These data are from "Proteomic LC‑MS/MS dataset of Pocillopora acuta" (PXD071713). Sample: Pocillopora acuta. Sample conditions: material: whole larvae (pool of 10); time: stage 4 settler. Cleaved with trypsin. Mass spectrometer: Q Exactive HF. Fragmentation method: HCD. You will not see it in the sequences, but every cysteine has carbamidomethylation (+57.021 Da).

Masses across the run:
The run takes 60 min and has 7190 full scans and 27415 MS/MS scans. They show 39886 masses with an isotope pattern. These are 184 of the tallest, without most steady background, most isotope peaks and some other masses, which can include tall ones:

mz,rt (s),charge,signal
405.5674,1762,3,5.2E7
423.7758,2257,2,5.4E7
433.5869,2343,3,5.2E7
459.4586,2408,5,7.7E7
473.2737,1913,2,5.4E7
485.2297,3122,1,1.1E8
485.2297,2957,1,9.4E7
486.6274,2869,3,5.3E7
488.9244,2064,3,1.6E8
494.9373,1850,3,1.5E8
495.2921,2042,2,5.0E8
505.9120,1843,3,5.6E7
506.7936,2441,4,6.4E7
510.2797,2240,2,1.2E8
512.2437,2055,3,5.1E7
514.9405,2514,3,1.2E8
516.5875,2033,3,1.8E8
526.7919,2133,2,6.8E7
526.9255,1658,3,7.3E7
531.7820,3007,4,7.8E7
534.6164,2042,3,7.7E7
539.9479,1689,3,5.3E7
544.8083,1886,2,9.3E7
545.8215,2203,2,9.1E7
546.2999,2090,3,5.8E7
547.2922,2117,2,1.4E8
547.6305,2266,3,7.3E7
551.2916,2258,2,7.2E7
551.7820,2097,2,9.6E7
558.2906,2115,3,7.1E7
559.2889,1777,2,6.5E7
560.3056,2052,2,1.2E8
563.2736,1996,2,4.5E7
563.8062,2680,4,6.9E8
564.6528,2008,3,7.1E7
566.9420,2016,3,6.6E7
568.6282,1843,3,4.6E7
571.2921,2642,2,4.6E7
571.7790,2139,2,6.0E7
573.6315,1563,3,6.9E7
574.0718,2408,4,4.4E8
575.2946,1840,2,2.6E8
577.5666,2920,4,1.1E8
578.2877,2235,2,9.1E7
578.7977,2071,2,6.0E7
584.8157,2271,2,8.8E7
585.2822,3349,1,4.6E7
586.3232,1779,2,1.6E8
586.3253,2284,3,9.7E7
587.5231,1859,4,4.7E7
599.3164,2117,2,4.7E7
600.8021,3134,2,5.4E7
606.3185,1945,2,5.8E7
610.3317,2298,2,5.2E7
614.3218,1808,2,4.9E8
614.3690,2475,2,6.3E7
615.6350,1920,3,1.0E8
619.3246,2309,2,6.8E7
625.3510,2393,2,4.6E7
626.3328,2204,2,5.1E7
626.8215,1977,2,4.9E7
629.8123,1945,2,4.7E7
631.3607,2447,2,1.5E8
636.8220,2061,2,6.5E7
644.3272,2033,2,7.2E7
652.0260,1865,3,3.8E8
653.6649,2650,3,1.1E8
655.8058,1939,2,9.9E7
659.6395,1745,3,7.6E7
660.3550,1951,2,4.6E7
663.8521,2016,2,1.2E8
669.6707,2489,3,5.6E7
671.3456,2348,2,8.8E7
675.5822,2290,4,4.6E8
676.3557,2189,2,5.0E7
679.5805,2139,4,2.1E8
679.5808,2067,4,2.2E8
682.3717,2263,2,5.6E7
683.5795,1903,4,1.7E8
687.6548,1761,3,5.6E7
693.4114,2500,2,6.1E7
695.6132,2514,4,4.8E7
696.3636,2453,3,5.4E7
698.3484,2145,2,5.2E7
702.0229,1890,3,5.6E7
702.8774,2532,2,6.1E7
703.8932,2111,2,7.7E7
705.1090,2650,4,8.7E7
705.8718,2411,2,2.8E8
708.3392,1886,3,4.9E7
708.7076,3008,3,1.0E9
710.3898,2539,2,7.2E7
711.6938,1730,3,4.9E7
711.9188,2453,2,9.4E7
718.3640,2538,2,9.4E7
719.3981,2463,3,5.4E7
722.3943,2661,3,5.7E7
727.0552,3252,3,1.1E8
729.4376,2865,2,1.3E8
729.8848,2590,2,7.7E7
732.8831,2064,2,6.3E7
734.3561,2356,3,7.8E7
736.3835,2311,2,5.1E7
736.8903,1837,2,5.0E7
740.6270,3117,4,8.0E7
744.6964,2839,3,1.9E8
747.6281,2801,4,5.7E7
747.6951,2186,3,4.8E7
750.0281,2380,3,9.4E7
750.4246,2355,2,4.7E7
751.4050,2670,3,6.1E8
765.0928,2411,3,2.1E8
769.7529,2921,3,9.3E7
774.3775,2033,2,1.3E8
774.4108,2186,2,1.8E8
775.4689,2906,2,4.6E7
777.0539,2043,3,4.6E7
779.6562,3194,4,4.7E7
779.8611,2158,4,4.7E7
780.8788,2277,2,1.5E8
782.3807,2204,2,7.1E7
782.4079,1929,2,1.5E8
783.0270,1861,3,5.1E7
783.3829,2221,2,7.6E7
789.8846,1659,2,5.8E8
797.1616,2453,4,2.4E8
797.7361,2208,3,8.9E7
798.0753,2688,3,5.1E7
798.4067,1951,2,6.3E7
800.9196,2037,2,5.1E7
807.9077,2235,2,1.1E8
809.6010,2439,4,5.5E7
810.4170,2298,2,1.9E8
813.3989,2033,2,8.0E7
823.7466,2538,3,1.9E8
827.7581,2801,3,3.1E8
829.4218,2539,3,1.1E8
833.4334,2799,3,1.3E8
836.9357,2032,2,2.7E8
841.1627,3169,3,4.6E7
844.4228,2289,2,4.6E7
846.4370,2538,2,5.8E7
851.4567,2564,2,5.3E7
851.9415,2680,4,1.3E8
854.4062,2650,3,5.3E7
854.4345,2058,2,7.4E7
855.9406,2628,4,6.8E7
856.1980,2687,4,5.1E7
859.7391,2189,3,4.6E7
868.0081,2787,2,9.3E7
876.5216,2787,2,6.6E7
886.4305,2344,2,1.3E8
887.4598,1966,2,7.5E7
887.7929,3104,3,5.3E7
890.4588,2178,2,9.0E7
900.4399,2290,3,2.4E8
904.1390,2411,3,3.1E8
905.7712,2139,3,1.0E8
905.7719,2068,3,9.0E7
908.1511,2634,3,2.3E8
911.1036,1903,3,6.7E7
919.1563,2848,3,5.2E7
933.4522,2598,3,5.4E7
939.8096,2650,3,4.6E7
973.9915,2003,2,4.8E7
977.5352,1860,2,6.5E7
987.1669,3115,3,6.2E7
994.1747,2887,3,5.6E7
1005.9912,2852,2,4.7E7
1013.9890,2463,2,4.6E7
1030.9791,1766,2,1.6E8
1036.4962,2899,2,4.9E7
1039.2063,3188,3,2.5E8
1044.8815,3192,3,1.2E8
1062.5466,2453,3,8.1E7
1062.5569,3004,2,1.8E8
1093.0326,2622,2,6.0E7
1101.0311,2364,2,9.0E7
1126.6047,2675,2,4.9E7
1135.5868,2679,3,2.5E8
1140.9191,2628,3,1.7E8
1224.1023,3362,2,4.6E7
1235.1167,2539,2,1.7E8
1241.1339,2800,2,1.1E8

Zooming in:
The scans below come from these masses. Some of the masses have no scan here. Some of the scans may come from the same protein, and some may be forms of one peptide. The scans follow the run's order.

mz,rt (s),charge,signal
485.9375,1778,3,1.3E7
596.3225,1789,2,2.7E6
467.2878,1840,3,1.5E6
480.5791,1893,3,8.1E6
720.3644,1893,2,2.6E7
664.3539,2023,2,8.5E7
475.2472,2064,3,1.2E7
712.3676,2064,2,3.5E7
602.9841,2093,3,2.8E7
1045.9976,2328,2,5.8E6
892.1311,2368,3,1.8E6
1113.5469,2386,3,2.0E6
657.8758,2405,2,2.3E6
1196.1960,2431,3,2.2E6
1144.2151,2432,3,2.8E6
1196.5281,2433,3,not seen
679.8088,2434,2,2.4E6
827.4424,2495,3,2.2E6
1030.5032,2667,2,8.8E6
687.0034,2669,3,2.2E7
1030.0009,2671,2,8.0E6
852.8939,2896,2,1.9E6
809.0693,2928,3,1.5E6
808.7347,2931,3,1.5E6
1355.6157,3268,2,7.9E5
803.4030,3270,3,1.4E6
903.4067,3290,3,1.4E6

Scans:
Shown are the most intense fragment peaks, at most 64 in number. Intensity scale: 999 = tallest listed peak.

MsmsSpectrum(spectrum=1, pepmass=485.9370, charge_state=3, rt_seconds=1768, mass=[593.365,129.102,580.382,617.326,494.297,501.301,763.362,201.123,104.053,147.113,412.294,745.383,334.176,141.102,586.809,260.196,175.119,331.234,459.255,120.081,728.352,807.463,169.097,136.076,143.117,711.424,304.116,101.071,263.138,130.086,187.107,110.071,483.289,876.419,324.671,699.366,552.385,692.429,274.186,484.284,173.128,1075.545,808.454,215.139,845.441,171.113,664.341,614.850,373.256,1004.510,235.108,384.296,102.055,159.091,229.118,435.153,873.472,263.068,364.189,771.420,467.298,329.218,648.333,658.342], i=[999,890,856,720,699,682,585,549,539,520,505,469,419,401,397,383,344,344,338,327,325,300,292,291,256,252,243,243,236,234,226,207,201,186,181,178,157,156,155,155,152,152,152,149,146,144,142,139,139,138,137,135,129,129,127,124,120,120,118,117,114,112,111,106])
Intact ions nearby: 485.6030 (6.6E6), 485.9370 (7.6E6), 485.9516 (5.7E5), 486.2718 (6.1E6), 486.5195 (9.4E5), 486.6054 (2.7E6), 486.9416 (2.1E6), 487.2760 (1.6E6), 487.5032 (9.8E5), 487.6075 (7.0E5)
Top hit: KGLIPAMQDEVVR
Confidence: firm
Identified fragments: 175.119 y(1); 274.186 y(2); 373.256 y(3); 617.326 y(5); 745.383 y(6); 876.419 y(7); 412.294 b(4); 580.382 b(6); 711.424 b(7); 484.284 y(4)-H2O; 728.352 y(6)-NH3; 364.189 y(6)-H2O²⁺; 169.097 b(2)-NH3; 141.102 b(3)-H2O²⁺; 384.296 a(4); 552.385 a(6); 101.071 Q immonium; 102.055 E immonium; 104.053 M immonium
Probably co-isolated: KTVTAM[+15.9949]DVVYALK, charge 3, m/z 485.60; its peaks: 147.113 y(1); 260.196 y(2); 329.218 b(3); 331.234 y(3); 494.297 y(4); 501.301 b(5); 593.365 y(5); 692.429 y(6); 763.362 b(7); 807.463 y(7)

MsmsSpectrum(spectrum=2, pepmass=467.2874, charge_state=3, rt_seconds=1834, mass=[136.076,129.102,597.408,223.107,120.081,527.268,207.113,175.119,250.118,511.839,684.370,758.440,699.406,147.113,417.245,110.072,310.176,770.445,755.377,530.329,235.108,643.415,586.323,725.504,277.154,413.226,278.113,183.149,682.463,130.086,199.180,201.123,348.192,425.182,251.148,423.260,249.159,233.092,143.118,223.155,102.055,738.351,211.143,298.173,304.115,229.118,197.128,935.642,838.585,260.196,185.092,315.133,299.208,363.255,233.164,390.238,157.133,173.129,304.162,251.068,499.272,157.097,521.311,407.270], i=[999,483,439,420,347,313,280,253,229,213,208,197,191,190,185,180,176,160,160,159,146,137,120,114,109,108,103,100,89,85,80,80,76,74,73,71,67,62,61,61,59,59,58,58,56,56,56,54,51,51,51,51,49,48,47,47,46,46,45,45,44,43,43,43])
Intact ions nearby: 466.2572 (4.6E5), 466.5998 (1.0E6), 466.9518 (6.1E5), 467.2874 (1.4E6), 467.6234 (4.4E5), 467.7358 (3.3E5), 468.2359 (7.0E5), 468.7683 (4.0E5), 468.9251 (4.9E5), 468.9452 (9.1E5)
Top hit: NYVSPIKPVLIR selected as M+1
Confidence: firm
Identified fragments: 175.119 y(1); 597.408 y(5); 299.208 y(5)²⁺; 725.504 y(6); 363.255 y(6)²⁺; 838.585 y(7); 935.642 y(8); 511.839 y(9)²⁺; 278.113 b(2); 250.118 a(2); 136.076 Y immonium

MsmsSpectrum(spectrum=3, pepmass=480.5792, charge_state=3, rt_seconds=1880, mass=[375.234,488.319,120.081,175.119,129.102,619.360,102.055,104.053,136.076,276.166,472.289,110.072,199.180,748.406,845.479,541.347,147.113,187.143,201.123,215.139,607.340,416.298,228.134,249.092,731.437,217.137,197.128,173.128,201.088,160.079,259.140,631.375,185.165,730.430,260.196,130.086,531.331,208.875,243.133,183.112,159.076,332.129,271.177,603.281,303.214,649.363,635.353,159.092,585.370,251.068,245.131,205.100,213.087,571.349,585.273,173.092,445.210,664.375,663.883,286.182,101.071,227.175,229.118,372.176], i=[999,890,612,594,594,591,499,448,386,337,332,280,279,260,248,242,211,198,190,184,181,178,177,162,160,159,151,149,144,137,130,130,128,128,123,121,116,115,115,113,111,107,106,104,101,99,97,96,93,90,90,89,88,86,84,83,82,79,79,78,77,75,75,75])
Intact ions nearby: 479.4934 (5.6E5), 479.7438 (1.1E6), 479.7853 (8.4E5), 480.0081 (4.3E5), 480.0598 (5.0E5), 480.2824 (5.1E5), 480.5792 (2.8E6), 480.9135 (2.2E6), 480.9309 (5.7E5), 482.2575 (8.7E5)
Top hit: M[+15.9949]TTLASAEMIVTR
Confidence: firm
Identified fragments: 175.119 y(1); 276.166 y(2); 375.234 y(3); 488.319 y(4); 619.360 y(5); 748.406 y(6); 249.092 b(2); 259.140 y(2)-NH3; 332.129 b(3)-H2O; 445.210 b(4)-H2O; 603.281 b(6)-H2O; 102.055 E immonium; 104.053 M immonium

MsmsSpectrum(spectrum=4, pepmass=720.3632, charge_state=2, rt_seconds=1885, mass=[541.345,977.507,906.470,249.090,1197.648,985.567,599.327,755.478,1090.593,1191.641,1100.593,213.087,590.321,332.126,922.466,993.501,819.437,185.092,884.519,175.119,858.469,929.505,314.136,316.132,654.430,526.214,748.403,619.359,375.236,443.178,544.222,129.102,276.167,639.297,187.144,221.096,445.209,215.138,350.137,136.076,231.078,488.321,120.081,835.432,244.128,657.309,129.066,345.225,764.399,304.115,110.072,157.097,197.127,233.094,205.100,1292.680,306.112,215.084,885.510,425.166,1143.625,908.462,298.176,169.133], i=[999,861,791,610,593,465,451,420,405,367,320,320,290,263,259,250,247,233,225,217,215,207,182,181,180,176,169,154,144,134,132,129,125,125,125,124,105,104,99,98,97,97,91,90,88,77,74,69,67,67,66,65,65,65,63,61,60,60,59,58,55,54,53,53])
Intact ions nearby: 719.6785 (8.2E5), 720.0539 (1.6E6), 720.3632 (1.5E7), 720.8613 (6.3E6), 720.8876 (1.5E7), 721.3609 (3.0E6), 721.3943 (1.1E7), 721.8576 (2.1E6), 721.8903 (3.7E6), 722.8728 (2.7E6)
Same neutral mass as scan 3, at another charge and at about the same time. Recurring here: that scan's b(2), y(1), y(2), y(3), y(4), y(5) and y(6).
Top hit: M[+15.9949]TTLASAEMIVTR
Confidence: firm
Identified fragments: 175.119 y(1); 276.167 y(2); 375.236 y(3); 488.321 y(4); 619.359 y(5); 748.403 y(6); 819.437 y(7); 906.470 y(8); 977.507 y(9); 1090.593 y(10); 1191.641 y(11); 1292.680 y(12); 249.090 b(2); 350.137 b(3); 185.092 b(2)-CH4SO; 231.078 b(2)-H2O; 332.126 b(3)-H2O; 445.209 b(4)-H2O; 221.096 a(2)
Probably co-isolated: SGVPDTETIPVGLR, charge 2, m/z 720.89; its peaks: 244.128 b(3); 345.225 y(3); 541.345 y(5); 654.430 y(6); 755.478 y(7); 884.519 y(8); 985.567 y(9); 1100.593 y(10); 1197.648 y(11)

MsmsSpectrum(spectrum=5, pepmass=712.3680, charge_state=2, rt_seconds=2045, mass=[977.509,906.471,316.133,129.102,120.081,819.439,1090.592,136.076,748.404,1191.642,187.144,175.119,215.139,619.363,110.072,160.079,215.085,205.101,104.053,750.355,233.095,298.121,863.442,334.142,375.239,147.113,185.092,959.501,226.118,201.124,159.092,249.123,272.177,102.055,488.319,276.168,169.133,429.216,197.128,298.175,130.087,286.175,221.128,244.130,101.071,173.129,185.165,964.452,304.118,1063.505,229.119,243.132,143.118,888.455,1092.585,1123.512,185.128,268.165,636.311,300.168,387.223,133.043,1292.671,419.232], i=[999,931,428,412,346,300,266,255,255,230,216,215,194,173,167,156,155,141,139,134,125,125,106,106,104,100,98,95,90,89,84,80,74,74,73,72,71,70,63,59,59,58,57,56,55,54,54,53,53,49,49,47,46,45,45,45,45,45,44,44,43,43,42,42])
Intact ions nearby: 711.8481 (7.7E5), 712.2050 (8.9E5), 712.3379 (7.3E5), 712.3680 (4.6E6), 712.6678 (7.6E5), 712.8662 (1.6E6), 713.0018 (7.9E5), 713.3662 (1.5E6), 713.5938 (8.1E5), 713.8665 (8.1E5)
Against scan 4, the neutral mass is about 15.99 Da lighter. Shared peaks include scan 4's y(4), y(5), y(6), y(7), y(8), y(9), y(10) and y(11). Shifted by that mass: scan 4's b(2) to 233.095, b(3) to 334.142.
Top hit: MTTLASAEMIVTR
Confidence: firm
Identified fragments: 175.119 y(1); 276.168 y(2); 375.239 y(3); 488.319 y(4); 619.363 y(5); 748.404 y(6); 819.439 y(7); 906.471 y(8); 977.509 y(9); 1090.592 y(10); 1191.642 y(11); 233.095 b(2); 334.142 b(3); 888.455 y(8)-H2O; 959.501 y(9)-H2O; 215.085 b(2)-H2O; 316.133 b(3)-H2O; 429.216 b(4)-H2O; 205.101 a(2); 173.129 int. VT-CO; 185.128 int. LA; 187.144 int. TL-CO; 197.128 int. TL-H2O; 201.124 int. VT; 215.139 int. TL; 268.165 int. TLA-H2O; 286.175 int. TLA; 387.223 int. TTLA; 102.055 E immonium; 104.053 M immonium

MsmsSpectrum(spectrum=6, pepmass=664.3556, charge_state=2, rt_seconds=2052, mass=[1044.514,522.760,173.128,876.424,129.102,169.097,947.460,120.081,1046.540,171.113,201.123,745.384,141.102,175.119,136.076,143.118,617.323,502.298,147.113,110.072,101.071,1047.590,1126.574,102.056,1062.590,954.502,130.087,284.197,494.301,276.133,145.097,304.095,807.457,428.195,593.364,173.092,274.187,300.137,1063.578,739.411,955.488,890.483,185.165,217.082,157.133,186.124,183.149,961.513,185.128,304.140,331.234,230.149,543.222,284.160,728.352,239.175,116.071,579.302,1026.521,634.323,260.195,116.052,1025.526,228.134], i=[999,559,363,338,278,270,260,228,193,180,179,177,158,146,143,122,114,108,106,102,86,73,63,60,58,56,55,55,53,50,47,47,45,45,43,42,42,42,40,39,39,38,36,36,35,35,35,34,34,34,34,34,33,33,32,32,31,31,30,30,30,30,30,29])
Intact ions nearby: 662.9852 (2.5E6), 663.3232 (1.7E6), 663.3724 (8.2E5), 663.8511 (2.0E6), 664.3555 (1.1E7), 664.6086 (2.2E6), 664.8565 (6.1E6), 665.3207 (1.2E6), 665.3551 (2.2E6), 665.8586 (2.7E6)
Relative to scan 1, the neutral mass is about 128.09 Da lighter. The peaks in common include that scan's y(1), y(2), y(5), y(6) and y(7). Shifted by that mass: scan 1's b(4) to 284.197 (b(3) here).
Top hit: GLIPAMQDEVVR
Confidence: firm
Identified fragments: 175.119 y(1); 274.187 y(2); 502.298 y(4); 617.323 y(5); 745.384 y(6); 876.424 y(7); 947.460 y(8); 1044.514 y(9); 522.760 y(9)²⁺; 579.302 y(10)²⁺; 171.113 b(2); 284.197 b(3); 728.352 y(6)-NH3; 143.118 a(2); 141.102 int. PA-CO; 169.097 int. PA; 300.137 int. PAM; 428.195 int. PAMQ; 543.222 int. PAMQD; 101.071 Q immonium; 102.056 E immonium
Probably co-isolated: TVTAM[+15.9949]DVVYALK, charge 2, m/z 663.85; its peaks: 147.113 y(1); 201.123 b(2); 260.195 y(2); 331.234 y(3); 494.301 y(4); 593.364 y(5); 807.457 y(7); 954.502 y(8); 1126.574 y(10)

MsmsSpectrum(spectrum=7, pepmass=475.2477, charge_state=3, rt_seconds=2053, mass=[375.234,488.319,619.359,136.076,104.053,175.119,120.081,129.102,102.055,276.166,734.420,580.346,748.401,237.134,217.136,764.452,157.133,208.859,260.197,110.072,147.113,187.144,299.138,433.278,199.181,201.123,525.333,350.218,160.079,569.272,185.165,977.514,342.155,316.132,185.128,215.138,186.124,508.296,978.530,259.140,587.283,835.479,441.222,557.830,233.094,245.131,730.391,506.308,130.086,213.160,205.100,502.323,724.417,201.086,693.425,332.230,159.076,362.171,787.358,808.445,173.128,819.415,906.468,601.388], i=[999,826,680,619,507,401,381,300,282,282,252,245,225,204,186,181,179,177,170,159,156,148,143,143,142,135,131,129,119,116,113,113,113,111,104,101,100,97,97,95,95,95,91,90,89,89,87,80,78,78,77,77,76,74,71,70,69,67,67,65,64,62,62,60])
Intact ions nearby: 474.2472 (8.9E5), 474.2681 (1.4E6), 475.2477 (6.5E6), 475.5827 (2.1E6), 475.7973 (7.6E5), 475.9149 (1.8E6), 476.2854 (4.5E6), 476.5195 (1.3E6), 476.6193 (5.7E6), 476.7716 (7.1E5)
The same neutral mass as scan 5, at another charge and at about the same time. Shared peaks include scan 5's y(1), y(2), y(3), y(4), y(5), y(6), y(8) and y(9).
Top hit: MTTLASAEMIVTR
Confidence: firm
Identified fragments: 175.119 y(1); 276.166 y(2); 375.234 y(3); 488.319 y(4); 619.359 y(5); 748.401 y(6); 906.468 y(8); 977.514 y(9); 233.094 b(2); 259.140 y(2)-NH3; 730.391 y(6)-H2O; 316.132 b(3)-H2O; 587.283 b(6)-H2O; 787.358 b(8)-H2O; 205.100 a(2); 157.133 int. LA-CO; 159.076 int. AS; 173.128 int. VT-CO; 185.128 int. LA; 185.165 int. IV-CO; 187.144 int. TL-CO; 201.086 int. AE; 201.123 int. VT; 213.160 int. IV; 215.138 int. TL; 217.136 int. MI-CO; 245.131 int. MI; 102.055 E immonium; 104.053 M immonium

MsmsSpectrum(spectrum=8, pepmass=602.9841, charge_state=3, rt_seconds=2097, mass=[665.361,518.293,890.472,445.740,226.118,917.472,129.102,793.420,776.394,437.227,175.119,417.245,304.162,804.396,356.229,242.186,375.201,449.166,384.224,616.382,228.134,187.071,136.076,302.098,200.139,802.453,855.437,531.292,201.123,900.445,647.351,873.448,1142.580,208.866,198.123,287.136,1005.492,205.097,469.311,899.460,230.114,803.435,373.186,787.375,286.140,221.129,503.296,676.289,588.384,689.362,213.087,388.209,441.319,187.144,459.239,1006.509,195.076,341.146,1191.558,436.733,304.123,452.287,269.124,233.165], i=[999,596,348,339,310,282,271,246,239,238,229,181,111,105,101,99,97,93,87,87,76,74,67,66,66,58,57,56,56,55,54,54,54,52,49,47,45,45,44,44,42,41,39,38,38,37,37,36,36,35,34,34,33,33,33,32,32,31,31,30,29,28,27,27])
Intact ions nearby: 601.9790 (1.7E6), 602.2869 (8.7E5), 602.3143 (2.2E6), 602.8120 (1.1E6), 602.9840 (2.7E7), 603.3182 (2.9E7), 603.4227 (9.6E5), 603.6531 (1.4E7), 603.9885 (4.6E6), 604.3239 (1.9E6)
Top hit: LKNLFGEDPQFTIER
Confidence: good
Identified fragments: 175.119 y(1); 304.162 y(2); 417.245 y(3); 518.293 y(4); 665.361 y(5); 793.420 y(6); 890.472 y(7); 445.740 y(7)²⁺; 1005.492 y(8); 1191.558 y(10); 242.186 b(2); 356.229 b(3); 469.311 b(4); 616.382 b(5); 917.472 b(8); 459.239 b(8)²⁺; 1142.580 b(10); 287.136 y(2)-NH3; 647.351 y(5)-H2O; 776.394 y(6)-NH3; 388.209 y(6)-H2O²⁺; 873.448 y(7)-NH3; 436.733 y(7)-H2O²⁺; 437.227 y(7)-NH3²⁺; 452.287 b(4)-NH3; 899.460 b(8)-H2O; 900.445 b(8)-NH3; 441.319 a(4); 588.384 a(5); 187.071 int. GE; 198.123 int. PQ-CO; 200.139 int. NL-CO; 205.097 int. FG; 213.087 int. DP; 226.118 int. PQ; 228.134 int. NL; 302.098 int. GED; 341.146 int. DPQ; 373.186 int. PQF; 375.201 int. NLF; 449.166 int. FGED; 503.296 int. KNLF

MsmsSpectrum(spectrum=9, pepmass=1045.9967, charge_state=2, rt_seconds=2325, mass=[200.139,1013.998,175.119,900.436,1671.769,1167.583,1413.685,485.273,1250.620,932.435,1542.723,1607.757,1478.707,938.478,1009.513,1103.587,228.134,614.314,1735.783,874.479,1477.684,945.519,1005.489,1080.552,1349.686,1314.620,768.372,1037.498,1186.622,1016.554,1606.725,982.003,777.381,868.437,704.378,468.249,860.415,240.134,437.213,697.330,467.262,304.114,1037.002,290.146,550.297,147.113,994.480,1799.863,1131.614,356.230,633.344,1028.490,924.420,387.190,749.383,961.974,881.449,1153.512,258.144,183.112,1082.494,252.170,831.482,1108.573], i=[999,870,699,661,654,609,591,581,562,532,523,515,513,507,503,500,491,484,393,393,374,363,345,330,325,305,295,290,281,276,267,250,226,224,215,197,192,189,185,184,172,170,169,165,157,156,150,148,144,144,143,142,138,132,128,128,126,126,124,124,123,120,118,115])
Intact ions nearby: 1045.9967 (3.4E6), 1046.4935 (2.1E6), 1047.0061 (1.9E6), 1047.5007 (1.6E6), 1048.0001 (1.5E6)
Top hit: NIKEEYM[+15.9949]SAAGLAM[+15.9949]LFDR
Confidence: fair
Runners-up: NIKEEYM[+15.9949]SAAGLSMLFDR - speculative
Identified fragments (best match): 175.119 y(1); 290.146 y(2); 437.213 y(3); 550.297 y(4); 697.330 y(5); 768.372 y(6); 881.449 y(7); 938.478 y(8); 1009.513 y(9); 1080.552 y(10); 1167.583 y(11); 1314.620 y(12); 1477.684 y(13); 1606.725 y(14); 1735.783 y(15); 932.435 y(16)²⁺; 228.134 b(2); 356.230 b(3); 485.273 b(4); 614.314 b(5); 777.381 b(6); 924.420 b(7); 1153.512 b(10); 704.378 y(6)-CH4SO; 874.479 y(8)-CH4SO; 945.519 y(9)-CH4SO; 1016.554 y(10)-CH4SO; 1103.587 y(11)-CH4SO; 1250.620 y(12)-CH4SO; 1413.685 y(13)-CH4SO; 1542.723 y(14)-CH4SO; 1671.769 y(15)-CH4SO; 1799.863 y(16)-CH4SO; 900.436 y(16)-CH4SO²⁺; 467.262 b(4)-H2O; 468.249 b(4)-NH3; 860.415 b(7)-CH4SO; 200.139 a(2); 749.383 a(6); 1013.998 prec-CH4SO²⁺; 1037.002 prec-H2O²⁺; 240.134 int. KE-H2O; 258.144 int. KE; 387.190 int. KEE; 1037.498 prec-H2O²⁺ iso1

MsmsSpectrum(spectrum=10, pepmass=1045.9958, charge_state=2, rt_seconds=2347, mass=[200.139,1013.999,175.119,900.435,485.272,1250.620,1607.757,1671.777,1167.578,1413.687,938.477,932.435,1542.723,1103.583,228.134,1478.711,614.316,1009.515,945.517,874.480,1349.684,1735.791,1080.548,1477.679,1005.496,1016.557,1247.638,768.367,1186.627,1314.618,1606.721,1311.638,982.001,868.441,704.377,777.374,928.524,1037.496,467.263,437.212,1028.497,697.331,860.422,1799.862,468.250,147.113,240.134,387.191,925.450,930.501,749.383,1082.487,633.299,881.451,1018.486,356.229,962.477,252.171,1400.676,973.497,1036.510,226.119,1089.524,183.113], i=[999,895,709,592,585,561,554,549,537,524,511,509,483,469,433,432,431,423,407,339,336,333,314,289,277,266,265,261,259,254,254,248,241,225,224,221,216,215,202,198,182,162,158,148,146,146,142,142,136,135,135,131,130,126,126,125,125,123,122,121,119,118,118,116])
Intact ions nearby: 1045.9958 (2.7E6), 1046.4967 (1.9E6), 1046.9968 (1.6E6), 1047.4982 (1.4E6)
Top hit: NIKEEYM[+15.9949]SAAGLAM[+15.9949]LFDR
Confidence: fair
Runners-up: NIKEEYM[+15.9949]SAAGLSMLFDR - speculative
Identified fragments (best match): 175.119 y(1); 437.212 y(3); 697.331 y(5); 768.367 y(6); 881.451 y(7); 938.477 y(8); 1009.515 y(9); 1080.548 y(10); 1167.578 y(11); 1314.618 y(12); 1477.679 y(13); 1606.721 y(14); 932.435 y(16)²⁺; 228.134 b(2); 356.229 b(3); 485.272 b(4); 614.316 b(5); 777.374 b(6); 1082.487 b(9); 704.377 y(6)-CH4SO; 874.480 y(8)-CH4SO; 945.517 y(9)-CH4SO; 1016.557 y(10)-CH4SO; 1103.583 y(11)-CH4SO; 1250.620 y(12)-CH4SO; 1413.687 y(13)-CH4SO; 1542.723 y(14)-CH4SO; 1671.777 y(15)-CH4SO; 1799.862 y(16)-CH4SO; 900.435 y(16)-CH4SO²⁺; 467.263 b(4)-H2O; 468.250 b(4)-NH3; 1018.486 b(9)-CH4SO; 1089.524 b(10)-CH4SO; 200.139 a(2); 749.383 a(6); 1013.999 prec-CH4SO²⁺; 1037.496 prec-NH3²⁺

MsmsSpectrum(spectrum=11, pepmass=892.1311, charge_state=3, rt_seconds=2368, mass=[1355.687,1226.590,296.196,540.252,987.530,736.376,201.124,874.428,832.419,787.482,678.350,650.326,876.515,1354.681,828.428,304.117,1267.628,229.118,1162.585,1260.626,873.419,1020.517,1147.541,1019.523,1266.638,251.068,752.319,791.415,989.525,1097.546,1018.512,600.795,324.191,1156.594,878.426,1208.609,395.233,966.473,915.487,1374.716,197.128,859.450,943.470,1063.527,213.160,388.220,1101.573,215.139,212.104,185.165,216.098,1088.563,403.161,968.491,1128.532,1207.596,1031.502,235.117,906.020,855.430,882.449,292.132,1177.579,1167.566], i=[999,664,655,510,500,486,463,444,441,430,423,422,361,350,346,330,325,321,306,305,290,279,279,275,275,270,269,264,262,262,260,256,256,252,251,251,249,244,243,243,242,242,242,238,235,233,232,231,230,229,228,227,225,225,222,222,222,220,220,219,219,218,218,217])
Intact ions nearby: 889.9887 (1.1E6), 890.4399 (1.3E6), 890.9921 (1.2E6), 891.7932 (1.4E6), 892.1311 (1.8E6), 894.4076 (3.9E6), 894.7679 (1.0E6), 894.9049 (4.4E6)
Top hit: NRGPDPVPHTEVIIEWPFEAPSGK selected as M+2
Confidence: good
Identified fragments: 388.220 y(4); 832.419 y(8); 1018.512 y(9); 1147.541 y(10); 1260.626 y(11); 540.252 b(5); 736.376 b(7); 600.795 b(11)²⁺; 650.326 b(12)²⁺; 1355.687 y(12)-H2O; 678.350 y(12)-H2O²⁺; 1226.590 b(22)-NH3²⁺; 1019.523 y(9) iso1

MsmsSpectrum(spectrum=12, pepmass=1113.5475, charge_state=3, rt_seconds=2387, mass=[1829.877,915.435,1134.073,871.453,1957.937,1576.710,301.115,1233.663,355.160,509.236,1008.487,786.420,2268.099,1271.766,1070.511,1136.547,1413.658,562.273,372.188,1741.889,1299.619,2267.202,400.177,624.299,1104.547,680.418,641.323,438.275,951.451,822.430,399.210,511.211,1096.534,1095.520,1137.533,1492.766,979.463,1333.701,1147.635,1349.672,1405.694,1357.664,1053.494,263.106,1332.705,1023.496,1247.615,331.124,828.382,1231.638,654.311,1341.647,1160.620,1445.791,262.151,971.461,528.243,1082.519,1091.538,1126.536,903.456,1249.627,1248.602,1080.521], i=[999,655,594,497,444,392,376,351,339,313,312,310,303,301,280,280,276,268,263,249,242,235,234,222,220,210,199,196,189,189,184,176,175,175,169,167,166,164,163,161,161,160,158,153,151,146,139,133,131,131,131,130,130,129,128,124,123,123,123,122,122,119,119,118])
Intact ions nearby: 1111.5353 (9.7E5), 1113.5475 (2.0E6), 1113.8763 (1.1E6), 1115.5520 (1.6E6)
Top hit: ADNVQLSENVPLVGAPGVYNYQGEFIYHSR selected as M+2
Confidence: good
Runners-up: ADNVQLSEN[+0.9840]VPLVGAPGVYNYQGEFIYHSR selected as M+1 - speculative
Identified fragments (best match): 262.151 y(2); 399.210 y(3); 562.273 y(4); 822.430 y(6); 951.451 y(7); 1008.487 y(8); 1136.547 y(9); 1299.619 y(10); 1413.658 y(11); 1576.710 y(12); 1829.877 y(15); 915.435 y(15)²⁺; 1957.937 y(17); 979.463 y(17)²⁺; 1134.073 y(20)²⁺; 301.115 b(3); 400.177 b(4); 528.243 b(5); 641.323 b(6); 971.461 b(9); 1070.511 b(10); 1231.638 y(22)-H2O²⁺; 511.211 b(5)-NH3; 624.299 b(6)-NH3; 1053.494 b(10)-NH3; 372.188 a(4); 331.124 int. SEN; 438.275 int. PLVGA

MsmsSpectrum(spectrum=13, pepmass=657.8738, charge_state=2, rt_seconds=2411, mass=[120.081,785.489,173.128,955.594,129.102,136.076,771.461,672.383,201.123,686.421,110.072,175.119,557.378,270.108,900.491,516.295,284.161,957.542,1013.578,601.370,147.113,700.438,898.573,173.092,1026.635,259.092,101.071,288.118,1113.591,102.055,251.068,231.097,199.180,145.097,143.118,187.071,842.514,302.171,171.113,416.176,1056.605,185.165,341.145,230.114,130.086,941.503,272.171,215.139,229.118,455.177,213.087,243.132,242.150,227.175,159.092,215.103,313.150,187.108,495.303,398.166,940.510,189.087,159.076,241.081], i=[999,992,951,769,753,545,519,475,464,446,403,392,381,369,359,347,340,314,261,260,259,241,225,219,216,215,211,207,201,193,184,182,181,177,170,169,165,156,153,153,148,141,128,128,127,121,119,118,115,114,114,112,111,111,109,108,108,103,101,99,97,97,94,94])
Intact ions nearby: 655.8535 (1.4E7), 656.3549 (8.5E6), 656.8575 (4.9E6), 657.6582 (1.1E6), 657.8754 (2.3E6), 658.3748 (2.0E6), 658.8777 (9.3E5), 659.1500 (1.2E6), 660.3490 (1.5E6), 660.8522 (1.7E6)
Top hit: STILEVGVPFPR
Confidence: firm
Identified fragments: 175.119 y(1); 272.171 y(2); 516.295 y(4); 672.383 y(6); 900.491 y(8); 1013.578 y(9); 189.087 b(2); 302.171 b(3); 284.161 b(3)-H2O; 102.055 E immonium; 120.081 F immonium
Probably co-isolated: ADTAGIVEGLLVR, charge 2, m/z 657.37; its peaks: 187.071 b(2); 288.118 b(3); 416.176 b(5); 557.378 y(5); 686.421 y(6); 785.489 y(7); 898.573 y(8); 955.594 y(9); 1026.635 y(10)

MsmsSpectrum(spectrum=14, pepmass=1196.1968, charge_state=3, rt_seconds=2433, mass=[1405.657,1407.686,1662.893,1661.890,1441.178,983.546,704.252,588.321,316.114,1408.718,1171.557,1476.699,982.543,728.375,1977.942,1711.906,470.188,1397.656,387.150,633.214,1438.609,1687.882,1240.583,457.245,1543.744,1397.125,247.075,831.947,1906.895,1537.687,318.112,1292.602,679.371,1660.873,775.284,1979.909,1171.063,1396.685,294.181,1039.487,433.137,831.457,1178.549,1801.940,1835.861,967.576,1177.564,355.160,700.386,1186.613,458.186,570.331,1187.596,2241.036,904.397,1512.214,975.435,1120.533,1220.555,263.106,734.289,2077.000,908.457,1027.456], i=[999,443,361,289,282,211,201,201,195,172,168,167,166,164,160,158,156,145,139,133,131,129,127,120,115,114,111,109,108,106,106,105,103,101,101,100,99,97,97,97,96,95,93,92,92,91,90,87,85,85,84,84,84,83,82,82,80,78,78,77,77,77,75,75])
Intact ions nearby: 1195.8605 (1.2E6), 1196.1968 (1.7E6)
Top hit: DMADEAAAPEQDTYVAAYEFRPEEEGELYFK selected as M+2
Confidence: firm
Identified fragments: 294.181 y(2); 457.245 y(3); 570.331 y(4); 1240.583 y(10); 1396.685 y(11); 1543.744 y(12); 1835.861 y(14); 1906.895 y(15); 1977.942 y(16); 2077.000 y(17); 1120.533 y(18)²⁺; 1171.063 y(19)²⁺; 1292.602 y(21)²⁺; 1405.657 y(23)²⁺; 1441.178 y(24)²⁺; 1476.699 y(25)²⁺; 1512.214 y(26)²⁺; 247.075 b(2); 318.112 b(3); 433.137 b(4); 633.214 b(6); 704.252 b(7); 775.284 b(8); 1397.125 y(23)-NH3²⁺; 316.114 int. ADE; 355.160 int. PEQ; 387.150 int. ADEA; 470.188 int. PEQD; 1171.557 y(19)²⁺ iso1

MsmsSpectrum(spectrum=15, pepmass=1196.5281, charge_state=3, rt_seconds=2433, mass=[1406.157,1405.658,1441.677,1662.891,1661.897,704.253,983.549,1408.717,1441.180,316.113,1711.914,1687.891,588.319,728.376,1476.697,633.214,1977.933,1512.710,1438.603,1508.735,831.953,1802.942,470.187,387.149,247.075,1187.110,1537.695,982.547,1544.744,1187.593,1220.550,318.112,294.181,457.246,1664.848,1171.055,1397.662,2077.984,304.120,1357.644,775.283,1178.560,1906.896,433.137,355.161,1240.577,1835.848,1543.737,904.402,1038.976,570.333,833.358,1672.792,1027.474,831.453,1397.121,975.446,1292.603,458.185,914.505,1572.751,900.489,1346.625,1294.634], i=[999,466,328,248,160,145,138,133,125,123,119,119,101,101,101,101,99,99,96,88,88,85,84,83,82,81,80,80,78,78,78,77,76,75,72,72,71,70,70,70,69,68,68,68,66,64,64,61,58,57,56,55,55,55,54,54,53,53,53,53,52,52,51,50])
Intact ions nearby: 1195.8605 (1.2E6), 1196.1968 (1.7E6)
Top hit: DMADEAAAPEQDTYVAAYEFRPEEEGELYFK selected as M+3
Confidence: firm
Identified fragments: 294.181 y(2); 457.246 y(3); 570.333 y(4); 1240.577 y(10); 1543.737 y(12); 1672.792 y(13); 1835.848 y(14); 1906.896 y(15); 1977.933 y(16); 1171.055 y(19)²⁺; 1292.603 y(21)²⁺; 1405.658 y(23)²⁺; 1441.180 y(24)²⁺; 1476.697 y(25)²⁺; 247.075 b(2); 318.112 b(3); 433.137 b(4); 633.214 b(6); 704.253 b(7); 775.283 b(8); 1397.121 y(23)-NH3²⁺; 316.113 int. ADE; 355.161 int. PEQ; 387.149 int. ADEA; 470.187 int. PEQD; 1406.157 y(23)²⁺ iso1; 1441.677 y(24)²⁺ iso1; 1544.744 y(12) iso1

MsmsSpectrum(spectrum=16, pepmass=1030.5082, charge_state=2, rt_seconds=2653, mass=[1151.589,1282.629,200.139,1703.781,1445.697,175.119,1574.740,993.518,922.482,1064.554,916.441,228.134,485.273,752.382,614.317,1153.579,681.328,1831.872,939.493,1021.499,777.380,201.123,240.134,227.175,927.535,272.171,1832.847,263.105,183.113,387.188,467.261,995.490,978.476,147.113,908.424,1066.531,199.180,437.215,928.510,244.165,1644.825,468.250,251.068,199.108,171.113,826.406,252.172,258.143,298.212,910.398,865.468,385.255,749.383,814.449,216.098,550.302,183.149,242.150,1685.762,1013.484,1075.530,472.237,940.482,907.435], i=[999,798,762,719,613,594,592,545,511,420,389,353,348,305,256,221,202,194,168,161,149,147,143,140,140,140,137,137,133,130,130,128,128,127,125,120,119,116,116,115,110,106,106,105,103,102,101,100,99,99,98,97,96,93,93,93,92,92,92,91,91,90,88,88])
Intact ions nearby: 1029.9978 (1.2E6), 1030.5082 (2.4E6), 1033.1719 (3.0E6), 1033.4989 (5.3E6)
Top hit: NIKEEYMSAAGLAMLFDR selected as M+1
Confidence: firm
Identified fragments: 175.119 y(1); 437.215 y(3); 550.302 y(4); 752.382 y(6); 865.468 y(7); 922.482 y(8); 993.518 y(9); 1064.554 y(10); 1151.589 y(11); 1282.629 y(12); 1445.697 y(13); 1574.740 y(14); 1703.781 y(15); 1831.872 y(16); 916.441 y(16)²⁺; 228.134 b(2); 485.273 b(4); 614.317 b(5); 777.380 b(6); 908.424 b(7); 1685.762 y(15)-H2O; 907.435 y(16)-H2O²⁺; 467.261 b(4)-H2O; 468.250 b(4)-NH3; 200.139 a(2); 749.383 a(6); 1021.499 prec-NH3²⁺; 171.113 int. GL; 240.134 int. KE-H2O; 242.150 int. AGL; 258.143 int. KE; 263.105 int. FD; 387.188 int. KEE

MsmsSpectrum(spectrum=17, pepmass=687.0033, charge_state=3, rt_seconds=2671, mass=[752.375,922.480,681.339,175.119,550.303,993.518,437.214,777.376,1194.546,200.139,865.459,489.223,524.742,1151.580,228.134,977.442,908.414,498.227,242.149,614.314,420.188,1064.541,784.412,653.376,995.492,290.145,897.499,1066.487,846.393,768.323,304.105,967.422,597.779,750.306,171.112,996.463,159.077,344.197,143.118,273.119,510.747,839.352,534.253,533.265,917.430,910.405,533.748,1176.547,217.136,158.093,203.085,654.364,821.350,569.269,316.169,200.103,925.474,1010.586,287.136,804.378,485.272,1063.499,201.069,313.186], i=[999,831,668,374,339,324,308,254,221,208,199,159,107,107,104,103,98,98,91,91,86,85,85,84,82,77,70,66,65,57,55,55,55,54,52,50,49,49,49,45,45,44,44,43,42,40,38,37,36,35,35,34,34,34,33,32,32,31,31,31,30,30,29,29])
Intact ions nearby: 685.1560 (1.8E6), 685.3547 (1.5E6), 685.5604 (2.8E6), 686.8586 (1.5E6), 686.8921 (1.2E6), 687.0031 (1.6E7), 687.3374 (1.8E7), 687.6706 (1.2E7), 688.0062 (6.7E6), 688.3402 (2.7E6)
Top hit: NIKEEYMSAAGLAMLFDR
Confidence: firm
Identified fragments: 175.119 y(1); 290.145 y(2); 437.214 y(3); 550.303 y(4); 681.339 y(5); 752.375 y(6); 865.459 y(7); 922.480 y(8); 993.518 y(9); 1151.580 y(11); 228.134 b(2); 485.272 b(4); 614.314 b(5); 777.376 b(6); 908.414 b(7); 498.227 b(8)²⁺; 1066.487 b(9); 533.748 b(9)²⁺; 569.269 b(10)²⁺; 1194.546 b(11); 597.779 b(11)²⁺; 158.093 y(1)-NH3; 273.119 y(2)-NH3; 420.188 y(3)-NH3; 977.442 b(8)-H2O; 489.223 b(8)-H2O²⁺; 524.742 b(9)-H2O²⁺; 200.139 a(2); 143.118 int. GL-CO; 159.077 int. SA; 171.112 int. GL; 200.103 int. AAG; 203.085 int. AM; 242.149 int. AGL; 287.136 int. SAAG; 313.186 int. AAGL; 316.169 int. LAM; 534.253 b(9)²⁺ iso1

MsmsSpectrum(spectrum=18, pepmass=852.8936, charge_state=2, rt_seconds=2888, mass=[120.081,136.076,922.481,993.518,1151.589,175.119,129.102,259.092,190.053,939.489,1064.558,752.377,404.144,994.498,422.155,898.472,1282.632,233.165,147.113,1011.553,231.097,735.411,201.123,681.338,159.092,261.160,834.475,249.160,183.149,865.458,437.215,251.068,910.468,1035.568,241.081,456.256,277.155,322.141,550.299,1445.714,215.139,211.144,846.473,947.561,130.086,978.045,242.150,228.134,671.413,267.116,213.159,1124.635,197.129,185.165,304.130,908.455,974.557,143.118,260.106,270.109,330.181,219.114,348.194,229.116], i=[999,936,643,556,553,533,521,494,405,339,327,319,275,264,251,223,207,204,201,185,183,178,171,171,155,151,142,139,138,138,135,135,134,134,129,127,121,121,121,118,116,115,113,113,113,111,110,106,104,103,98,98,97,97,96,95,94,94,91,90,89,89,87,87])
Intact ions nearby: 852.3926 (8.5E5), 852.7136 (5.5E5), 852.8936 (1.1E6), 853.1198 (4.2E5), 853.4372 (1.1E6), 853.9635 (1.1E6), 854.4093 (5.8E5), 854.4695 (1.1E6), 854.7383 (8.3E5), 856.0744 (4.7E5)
Top hit: EEYMSAAGLAMLFDR selected as M+1
Confidence: good
Runners-up: EEYMSAAGIAMLFDR selected as M+1 - speculative
Identified fragments (best match): 175.119 y(1); 437.215 y(3); 550.299 y(4); 681.338 y(5); 752.377 y(6); 865.458 y(7); 922.481 y(8); 993.518 y(9); 1064.558 y(10); 1151.589 y(11); 1282.632 y(12); 259.092 b(2); 422.155 b(3); 241.081 b(2)-H2O; 404.144 b(3)-H2O; 231.097 a(2); 233.165 int. LF-CO; 242.150 int. AGL; 261.160 int. LF; 120.081 F immonium; 136.076 Y immonium

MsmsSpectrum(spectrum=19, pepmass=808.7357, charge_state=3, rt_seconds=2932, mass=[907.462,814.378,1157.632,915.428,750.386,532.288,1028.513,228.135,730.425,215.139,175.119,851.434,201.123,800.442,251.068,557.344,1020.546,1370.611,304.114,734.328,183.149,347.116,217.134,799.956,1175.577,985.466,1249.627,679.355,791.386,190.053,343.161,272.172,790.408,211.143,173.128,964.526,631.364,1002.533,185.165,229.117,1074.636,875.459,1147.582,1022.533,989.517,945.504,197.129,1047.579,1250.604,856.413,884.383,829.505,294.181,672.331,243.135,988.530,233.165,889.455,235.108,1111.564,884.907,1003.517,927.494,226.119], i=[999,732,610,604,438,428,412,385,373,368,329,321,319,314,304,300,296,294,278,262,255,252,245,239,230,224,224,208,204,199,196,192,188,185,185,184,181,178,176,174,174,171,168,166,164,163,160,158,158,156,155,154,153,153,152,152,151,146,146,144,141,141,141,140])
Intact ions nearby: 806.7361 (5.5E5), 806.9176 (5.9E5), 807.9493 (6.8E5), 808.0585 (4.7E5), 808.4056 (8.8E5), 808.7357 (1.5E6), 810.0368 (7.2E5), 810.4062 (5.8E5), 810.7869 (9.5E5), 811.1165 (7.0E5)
Top hit: NVQHSLEVINDFLTPM[+15.9949]EFFK
Confidence: good
Identified fragments: 294.181 y(2); 814.378 y(6); 915.428 y(7); 1028.513 y(8); 1175.577 y(9); 679.355 b(6); 907.462 b(8); 1020.546 b(9); 1249.627 b(11); 750.386 y(6)-CH4SO; 851.434 y(7)-CH4SO; 889.455 b(8)-H2O; 1002.533 b(9)-H2O; 1003.517 b(9)-NH3; 343.161 int. IND

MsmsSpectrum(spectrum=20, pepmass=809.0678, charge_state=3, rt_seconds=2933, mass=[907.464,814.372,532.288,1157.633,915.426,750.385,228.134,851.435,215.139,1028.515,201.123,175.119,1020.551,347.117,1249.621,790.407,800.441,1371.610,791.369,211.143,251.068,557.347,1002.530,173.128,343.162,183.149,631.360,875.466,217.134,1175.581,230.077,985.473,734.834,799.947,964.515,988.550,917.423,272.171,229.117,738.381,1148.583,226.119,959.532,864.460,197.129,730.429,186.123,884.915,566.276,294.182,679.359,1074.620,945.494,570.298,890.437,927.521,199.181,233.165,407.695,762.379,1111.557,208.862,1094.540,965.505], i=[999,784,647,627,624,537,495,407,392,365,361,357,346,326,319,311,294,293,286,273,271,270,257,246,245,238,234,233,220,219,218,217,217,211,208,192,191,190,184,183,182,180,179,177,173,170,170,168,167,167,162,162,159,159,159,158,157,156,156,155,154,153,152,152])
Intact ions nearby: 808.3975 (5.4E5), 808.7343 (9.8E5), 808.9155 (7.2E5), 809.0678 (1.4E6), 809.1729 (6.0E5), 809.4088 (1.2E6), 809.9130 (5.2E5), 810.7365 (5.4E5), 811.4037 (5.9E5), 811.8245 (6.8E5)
Top hit: NVQHSLEVINDFLTPM[+15.9949]EFFK selected as M+1
Confidence: good
Identified fragments: 294.182 y(2); 570.298 y(4); 814.372 y(6); 407.695 y(6)²⁺; 915.426 y(7); 1028.515 y(8); 1175.581 y(9); 566.276 b(5); 679.359 b(6); 907.464 b(8); 1020.551 b(9); 1249.621 b(11); 750.385 y(6)-CH4SO; 851.435 y(7)-CH4SO; 964.515 y(8)-CH4SO; 791.369 b(7)-NH3; 890.437 b(8)-NH3; 1002.530 b(9)-H2O; 186.123 a(2); 343.162 int. IND

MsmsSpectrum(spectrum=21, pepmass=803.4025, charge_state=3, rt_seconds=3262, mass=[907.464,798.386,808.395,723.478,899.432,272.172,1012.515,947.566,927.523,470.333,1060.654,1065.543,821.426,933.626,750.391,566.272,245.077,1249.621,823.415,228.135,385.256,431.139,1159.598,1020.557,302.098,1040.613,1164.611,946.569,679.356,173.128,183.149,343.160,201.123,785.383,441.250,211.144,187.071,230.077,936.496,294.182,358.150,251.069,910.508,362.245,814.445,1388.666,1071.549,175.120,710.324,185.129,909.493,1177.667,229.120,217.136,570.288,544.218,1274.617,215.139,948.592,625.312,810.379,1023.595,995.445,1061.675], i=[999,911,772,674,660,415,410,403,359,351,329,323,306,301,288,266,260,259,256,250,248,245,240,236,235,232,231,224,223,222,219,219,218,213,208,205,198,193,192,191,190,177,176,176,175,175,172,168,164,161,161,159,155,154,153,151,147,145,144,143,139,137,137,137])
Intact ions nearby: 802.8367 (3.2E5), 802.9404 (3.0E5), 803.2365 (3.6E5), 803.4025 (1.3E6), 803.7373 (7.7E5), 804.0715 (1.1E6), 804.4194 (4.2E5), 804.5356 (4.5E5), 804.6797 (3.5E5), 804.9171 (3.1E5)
Compared with scan 19, this peptide measures about 16.00 Da lighter. The peaks in common include that scan's b(6), b(8), b(9), b(11) and y(2). Shifted by that mass: scan 19's y(6) to 798.386, y(7) to 899.432, y(8) to 1012.515, y(9) to 1159.598.
Top hit: NVQHSLEVINDFLTPMEFFK
Confidence: firm
Identified fragments: 294.182 y(2); 441.250 y(3); 570.288 y(4); 798.386 y(6); 899.432 y(7); 1012.515 y(8); 1159.598 y(9); 1274.617 y(10); 1388.666 y(11); 566.272 b(5); 679.356 b(6); 808.395 b(7); 907.464 b(8); 1020.557 b(9); 1249.621 b(11); 625.312 b(11)²⁺; 343.160 int. IND

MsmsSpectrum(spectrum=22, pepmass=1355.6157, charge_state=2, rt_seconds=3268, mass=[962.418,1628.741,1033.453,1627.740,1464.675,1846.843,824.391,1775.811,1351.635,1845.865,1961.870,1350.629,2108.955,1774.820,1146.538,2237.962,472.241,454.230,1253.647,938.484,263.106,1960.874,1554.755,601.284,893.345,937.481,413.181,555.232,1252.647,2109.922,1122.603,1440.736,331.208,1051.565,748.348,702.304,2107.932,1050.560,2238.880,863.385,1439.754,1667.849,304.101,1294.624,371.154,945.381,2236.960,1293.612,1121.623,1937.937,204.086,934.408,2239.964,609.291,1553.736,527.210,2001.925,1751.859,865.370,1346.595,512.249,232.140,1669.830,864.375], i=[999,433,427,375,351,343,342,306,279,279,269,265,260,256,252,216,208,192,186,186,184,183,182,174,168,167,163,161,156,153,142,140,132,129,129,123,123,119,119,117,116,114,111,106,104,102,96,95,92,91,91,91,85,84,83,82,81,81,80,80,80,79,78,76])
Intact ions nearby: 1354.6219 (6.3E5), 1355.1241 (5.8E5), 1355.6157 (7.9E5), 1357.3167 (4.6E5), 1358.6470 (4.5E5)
Top hit: DDKLEFDAFYNGFLAPYFGCYR selected as M+2
Confidence: firm
Identified fragments: 555.232 y(4); 702.304 y(5); 865.370 y(6); 962.418 y(7); 1033.453 y(8); 1146.538 y(9); 1293.612 y(10); 1350.629 y(11); 1464.675 y(12); 1627.740 y(13); 1774.820 y(14); 1845.865 y(15); 1960.874 y(16); 2107.932 y(17); 2236.960 y(18); 472.241 b(4); 601.284 b(5); 748.348 b(6); 863.385 b(7); 934.408 b(8); 945.381 y(7)-NH3; 454.230 b(4)-H2O; 1294.624 y(10) iso1; 1351.635 y(11) iso1; 1628.741 y(13) iso1; 1775.811 y(14) iso1; 1961.870 y(16) iso1; 2237.962 y(18) iso1

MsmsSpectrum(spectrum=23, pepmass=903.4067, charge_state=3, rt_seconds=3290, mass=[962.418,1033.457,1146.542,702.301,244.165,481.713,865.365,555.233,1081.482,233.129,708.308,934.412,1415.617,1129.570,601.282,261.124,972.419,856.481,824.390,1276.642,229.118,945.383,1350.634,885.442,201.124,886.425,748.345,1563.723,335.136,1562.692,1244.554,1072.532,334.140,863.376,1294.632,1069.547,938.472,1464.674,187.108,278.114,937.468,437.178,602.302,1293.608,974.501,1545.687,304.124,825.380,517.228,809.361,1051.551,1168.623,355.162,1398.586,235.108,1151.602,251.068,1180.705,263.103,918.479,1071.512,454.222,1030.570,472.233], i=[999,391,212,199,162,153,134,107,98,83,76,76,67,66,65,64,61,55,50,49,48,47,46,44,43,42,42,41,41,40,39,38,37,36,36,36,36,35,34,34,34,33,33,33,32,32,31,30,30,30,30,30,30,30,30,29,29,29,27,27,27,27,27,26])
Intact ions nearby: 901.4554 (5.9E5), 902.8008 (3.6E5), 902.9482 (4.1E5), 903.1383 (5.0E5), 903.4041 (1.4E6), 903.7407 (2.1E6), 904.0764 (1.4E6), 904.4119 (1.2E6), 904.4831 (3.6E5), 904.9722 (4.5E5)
Top hit: DDKLEFDAFYNGFLAPYFGCYR
Confidence: firm
Identified fragments: 555.233 y(4); 702.301 y(5); 865.365 y(6); 962.418 y(7); 481.713 y(7)²⁺; 1033.457 y(8); 517.228 y(8)²⁺; 1146.542 y(9); 1293.608 y(10); 1350.634 y(11); 1464.674 y(12); 472.233 b(4); 601.282 b(5); 748.345 b(6); 863.376 b(7); 934.412 b(8); 1081.482 b(9); 1244.554 b(10); 1415.617 b(12); 708.308 b(12)²⁺; 1562.692 b(13); 945.383 y(7)-NH3; 972.419 y(16)-NH3²⁺; 1398.586 b(12)-NH3; 233.129 int. PY-CO; 235.108 int. FD-CO; 261.124 int. PY; 263.103 int. FD; 278.114 int. YN; 334.140 int. FDA; 335.136 int. YNG

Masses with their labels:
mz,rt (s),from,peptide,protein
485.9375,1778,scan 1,KGLIPAMQDEVVR,EF-hand domain-containing protein (A0A3M6TE70)
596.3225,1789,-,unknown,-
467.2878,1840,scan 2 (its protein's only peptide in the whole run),NYVSPIKPVLIR selected as M+1,JmjC domain-containing protein (A0AAU9WQ52) (rests on one peptide)
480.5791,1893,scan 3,M[+15.9949]TTLASAEMIVTR,EF-hand domain-containing protein (A0A3M6TE70)
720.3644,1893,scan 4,M[+15.9949]TTLASAEMIVTR,EF-hand domain-containing protein (A0A3M6TE70)
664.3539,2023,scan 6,GLIPAMQDEVVR,EF-hand domain-containing protein (A0A3M6TE70)
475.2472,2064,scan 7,MTTLASAEMIVTR,EF-hand domain-containing protein (A0A3M6TE70)
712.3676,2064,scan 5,MTTLASAEMIVTR,EF-hand domain-containing protein (A0A3M6TE70)
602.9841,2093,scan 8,LKNLFGEDPQFTIER,EF-hand domain-containing protein (A0A3M6TE70)
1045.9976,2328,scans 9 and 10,NIKEEYM[+15.9949]SAAGLAM[+15.9949]LFDR (uncertain),"EF-hand domain-containing protein (A0A3M6TE70), if the peptide is right"
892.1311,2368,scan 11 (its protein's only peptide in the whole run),NRGPDPVPHTEVIIEWPFEAPSGK selected as M+2,Integrin alpha-2 domain-containing protein (A0AAU9WV62) (rests on one peptide)
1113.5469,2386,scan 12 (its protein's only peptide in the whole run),ADNVQLSENVPLVGAPGVYNYQGEFIYHSR selected as M+2,Integrin alpha-2 domain-containing protein (A0AAU9WV62) (rests on one peptide)
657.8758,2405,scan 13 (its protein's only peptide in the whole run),STILEVGVPFPR,ATP-grasp domain-containing protein (A0A3M6U7S0) (rests on one peptide)
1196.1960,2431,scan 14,DMADEAAAPEQDTYVAAYEFRPEEEGELYFK selected as M+2,Growth factor receptor-bound protein 2 (A0A3M6TA81)
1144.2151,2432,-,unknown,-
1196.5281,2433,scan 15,DMADEAAAPEQDTYVAAYEFRPEEEGELYFK selected as M+3,Growth factor receptor-bound protein 2 (A0A3M6TA81)
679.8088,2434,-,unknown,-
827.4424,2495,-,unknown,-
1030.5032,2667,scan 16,NIKEEYMSAAGLAMLFDR selected as M+1,EF-hand domain-containing protein (A0A3M6TE70)
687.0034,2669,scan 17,NIKEEYMSAAGLAMLFDR,EF-hand domain-containing protein (A0A3M6TE70)
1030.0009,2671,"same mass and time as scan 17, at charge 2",NIKEEYMSAAGLAMLFDR,EF-hand domain-containing protein (A0A3M6TE70)
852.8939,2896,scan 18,EEYMSAAGLAMLFDR selected as M+1,EF-hand domain-containing protein (A0A3M6TE70)
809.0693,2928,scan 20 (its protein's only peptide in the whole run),NVQHSLEVINDFLTPM[+15.9949]EFFK selected as M+1,JmjC domain-containing protein (A0AAU9WQ52) (rests on one peptide)
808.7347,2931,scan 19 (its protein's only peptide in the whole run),NVQHSLEVINDFLTPM[+15.9949]EFFK,JmjC domain-containing protein (A0AAU9WQ52) (rests on one peptide)
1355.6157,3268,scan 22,DDKLEFDAFYNGFLAPYFGCYR selected as M+2,EF-hand domain-containing protein (A0A3M6TE70)
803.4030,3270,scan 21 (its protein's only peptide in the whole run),NVQHSLEVINDFLTPMEFFK,JmjC domain-containing protein (A0AAU9WQ52) (rests on one peptide)
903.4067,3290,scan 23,DDKLEFDAFYNGFLAPYFGCYR,EF-hand domain-containing protein (A0A3M6TE70)

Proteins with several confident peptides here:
- Scans 1, 3, 4, 5, 6, 7, 8, 16, 17, 18, 22 and 23: 7 peptides of EF-hand domain-containing protein (pdam_00003990, A0A3M6TE70, Pocillopora damicornis). These scans cover residues 386-413, 428-445, 490-511 and 562-574 of its 583 residues. Scans 9 and 10 may belong here too.
- Scans 2, 19, 20 and 21: 2 peptides of JmjC domain-containing protein (PMEA_00009243, A0AAU9WQ52, Pocillopora meandrina). These scans cover residues 50-81 of its 426 residues.
- Scans 11 and 12: 2 peptides of Integrin alpha-2 domain-containing protein (PMEA_00012819, A0AAU9WV62, Pocillopora meandrina). These scans cover residues 199-228 and 827-850 of its 1080 residues.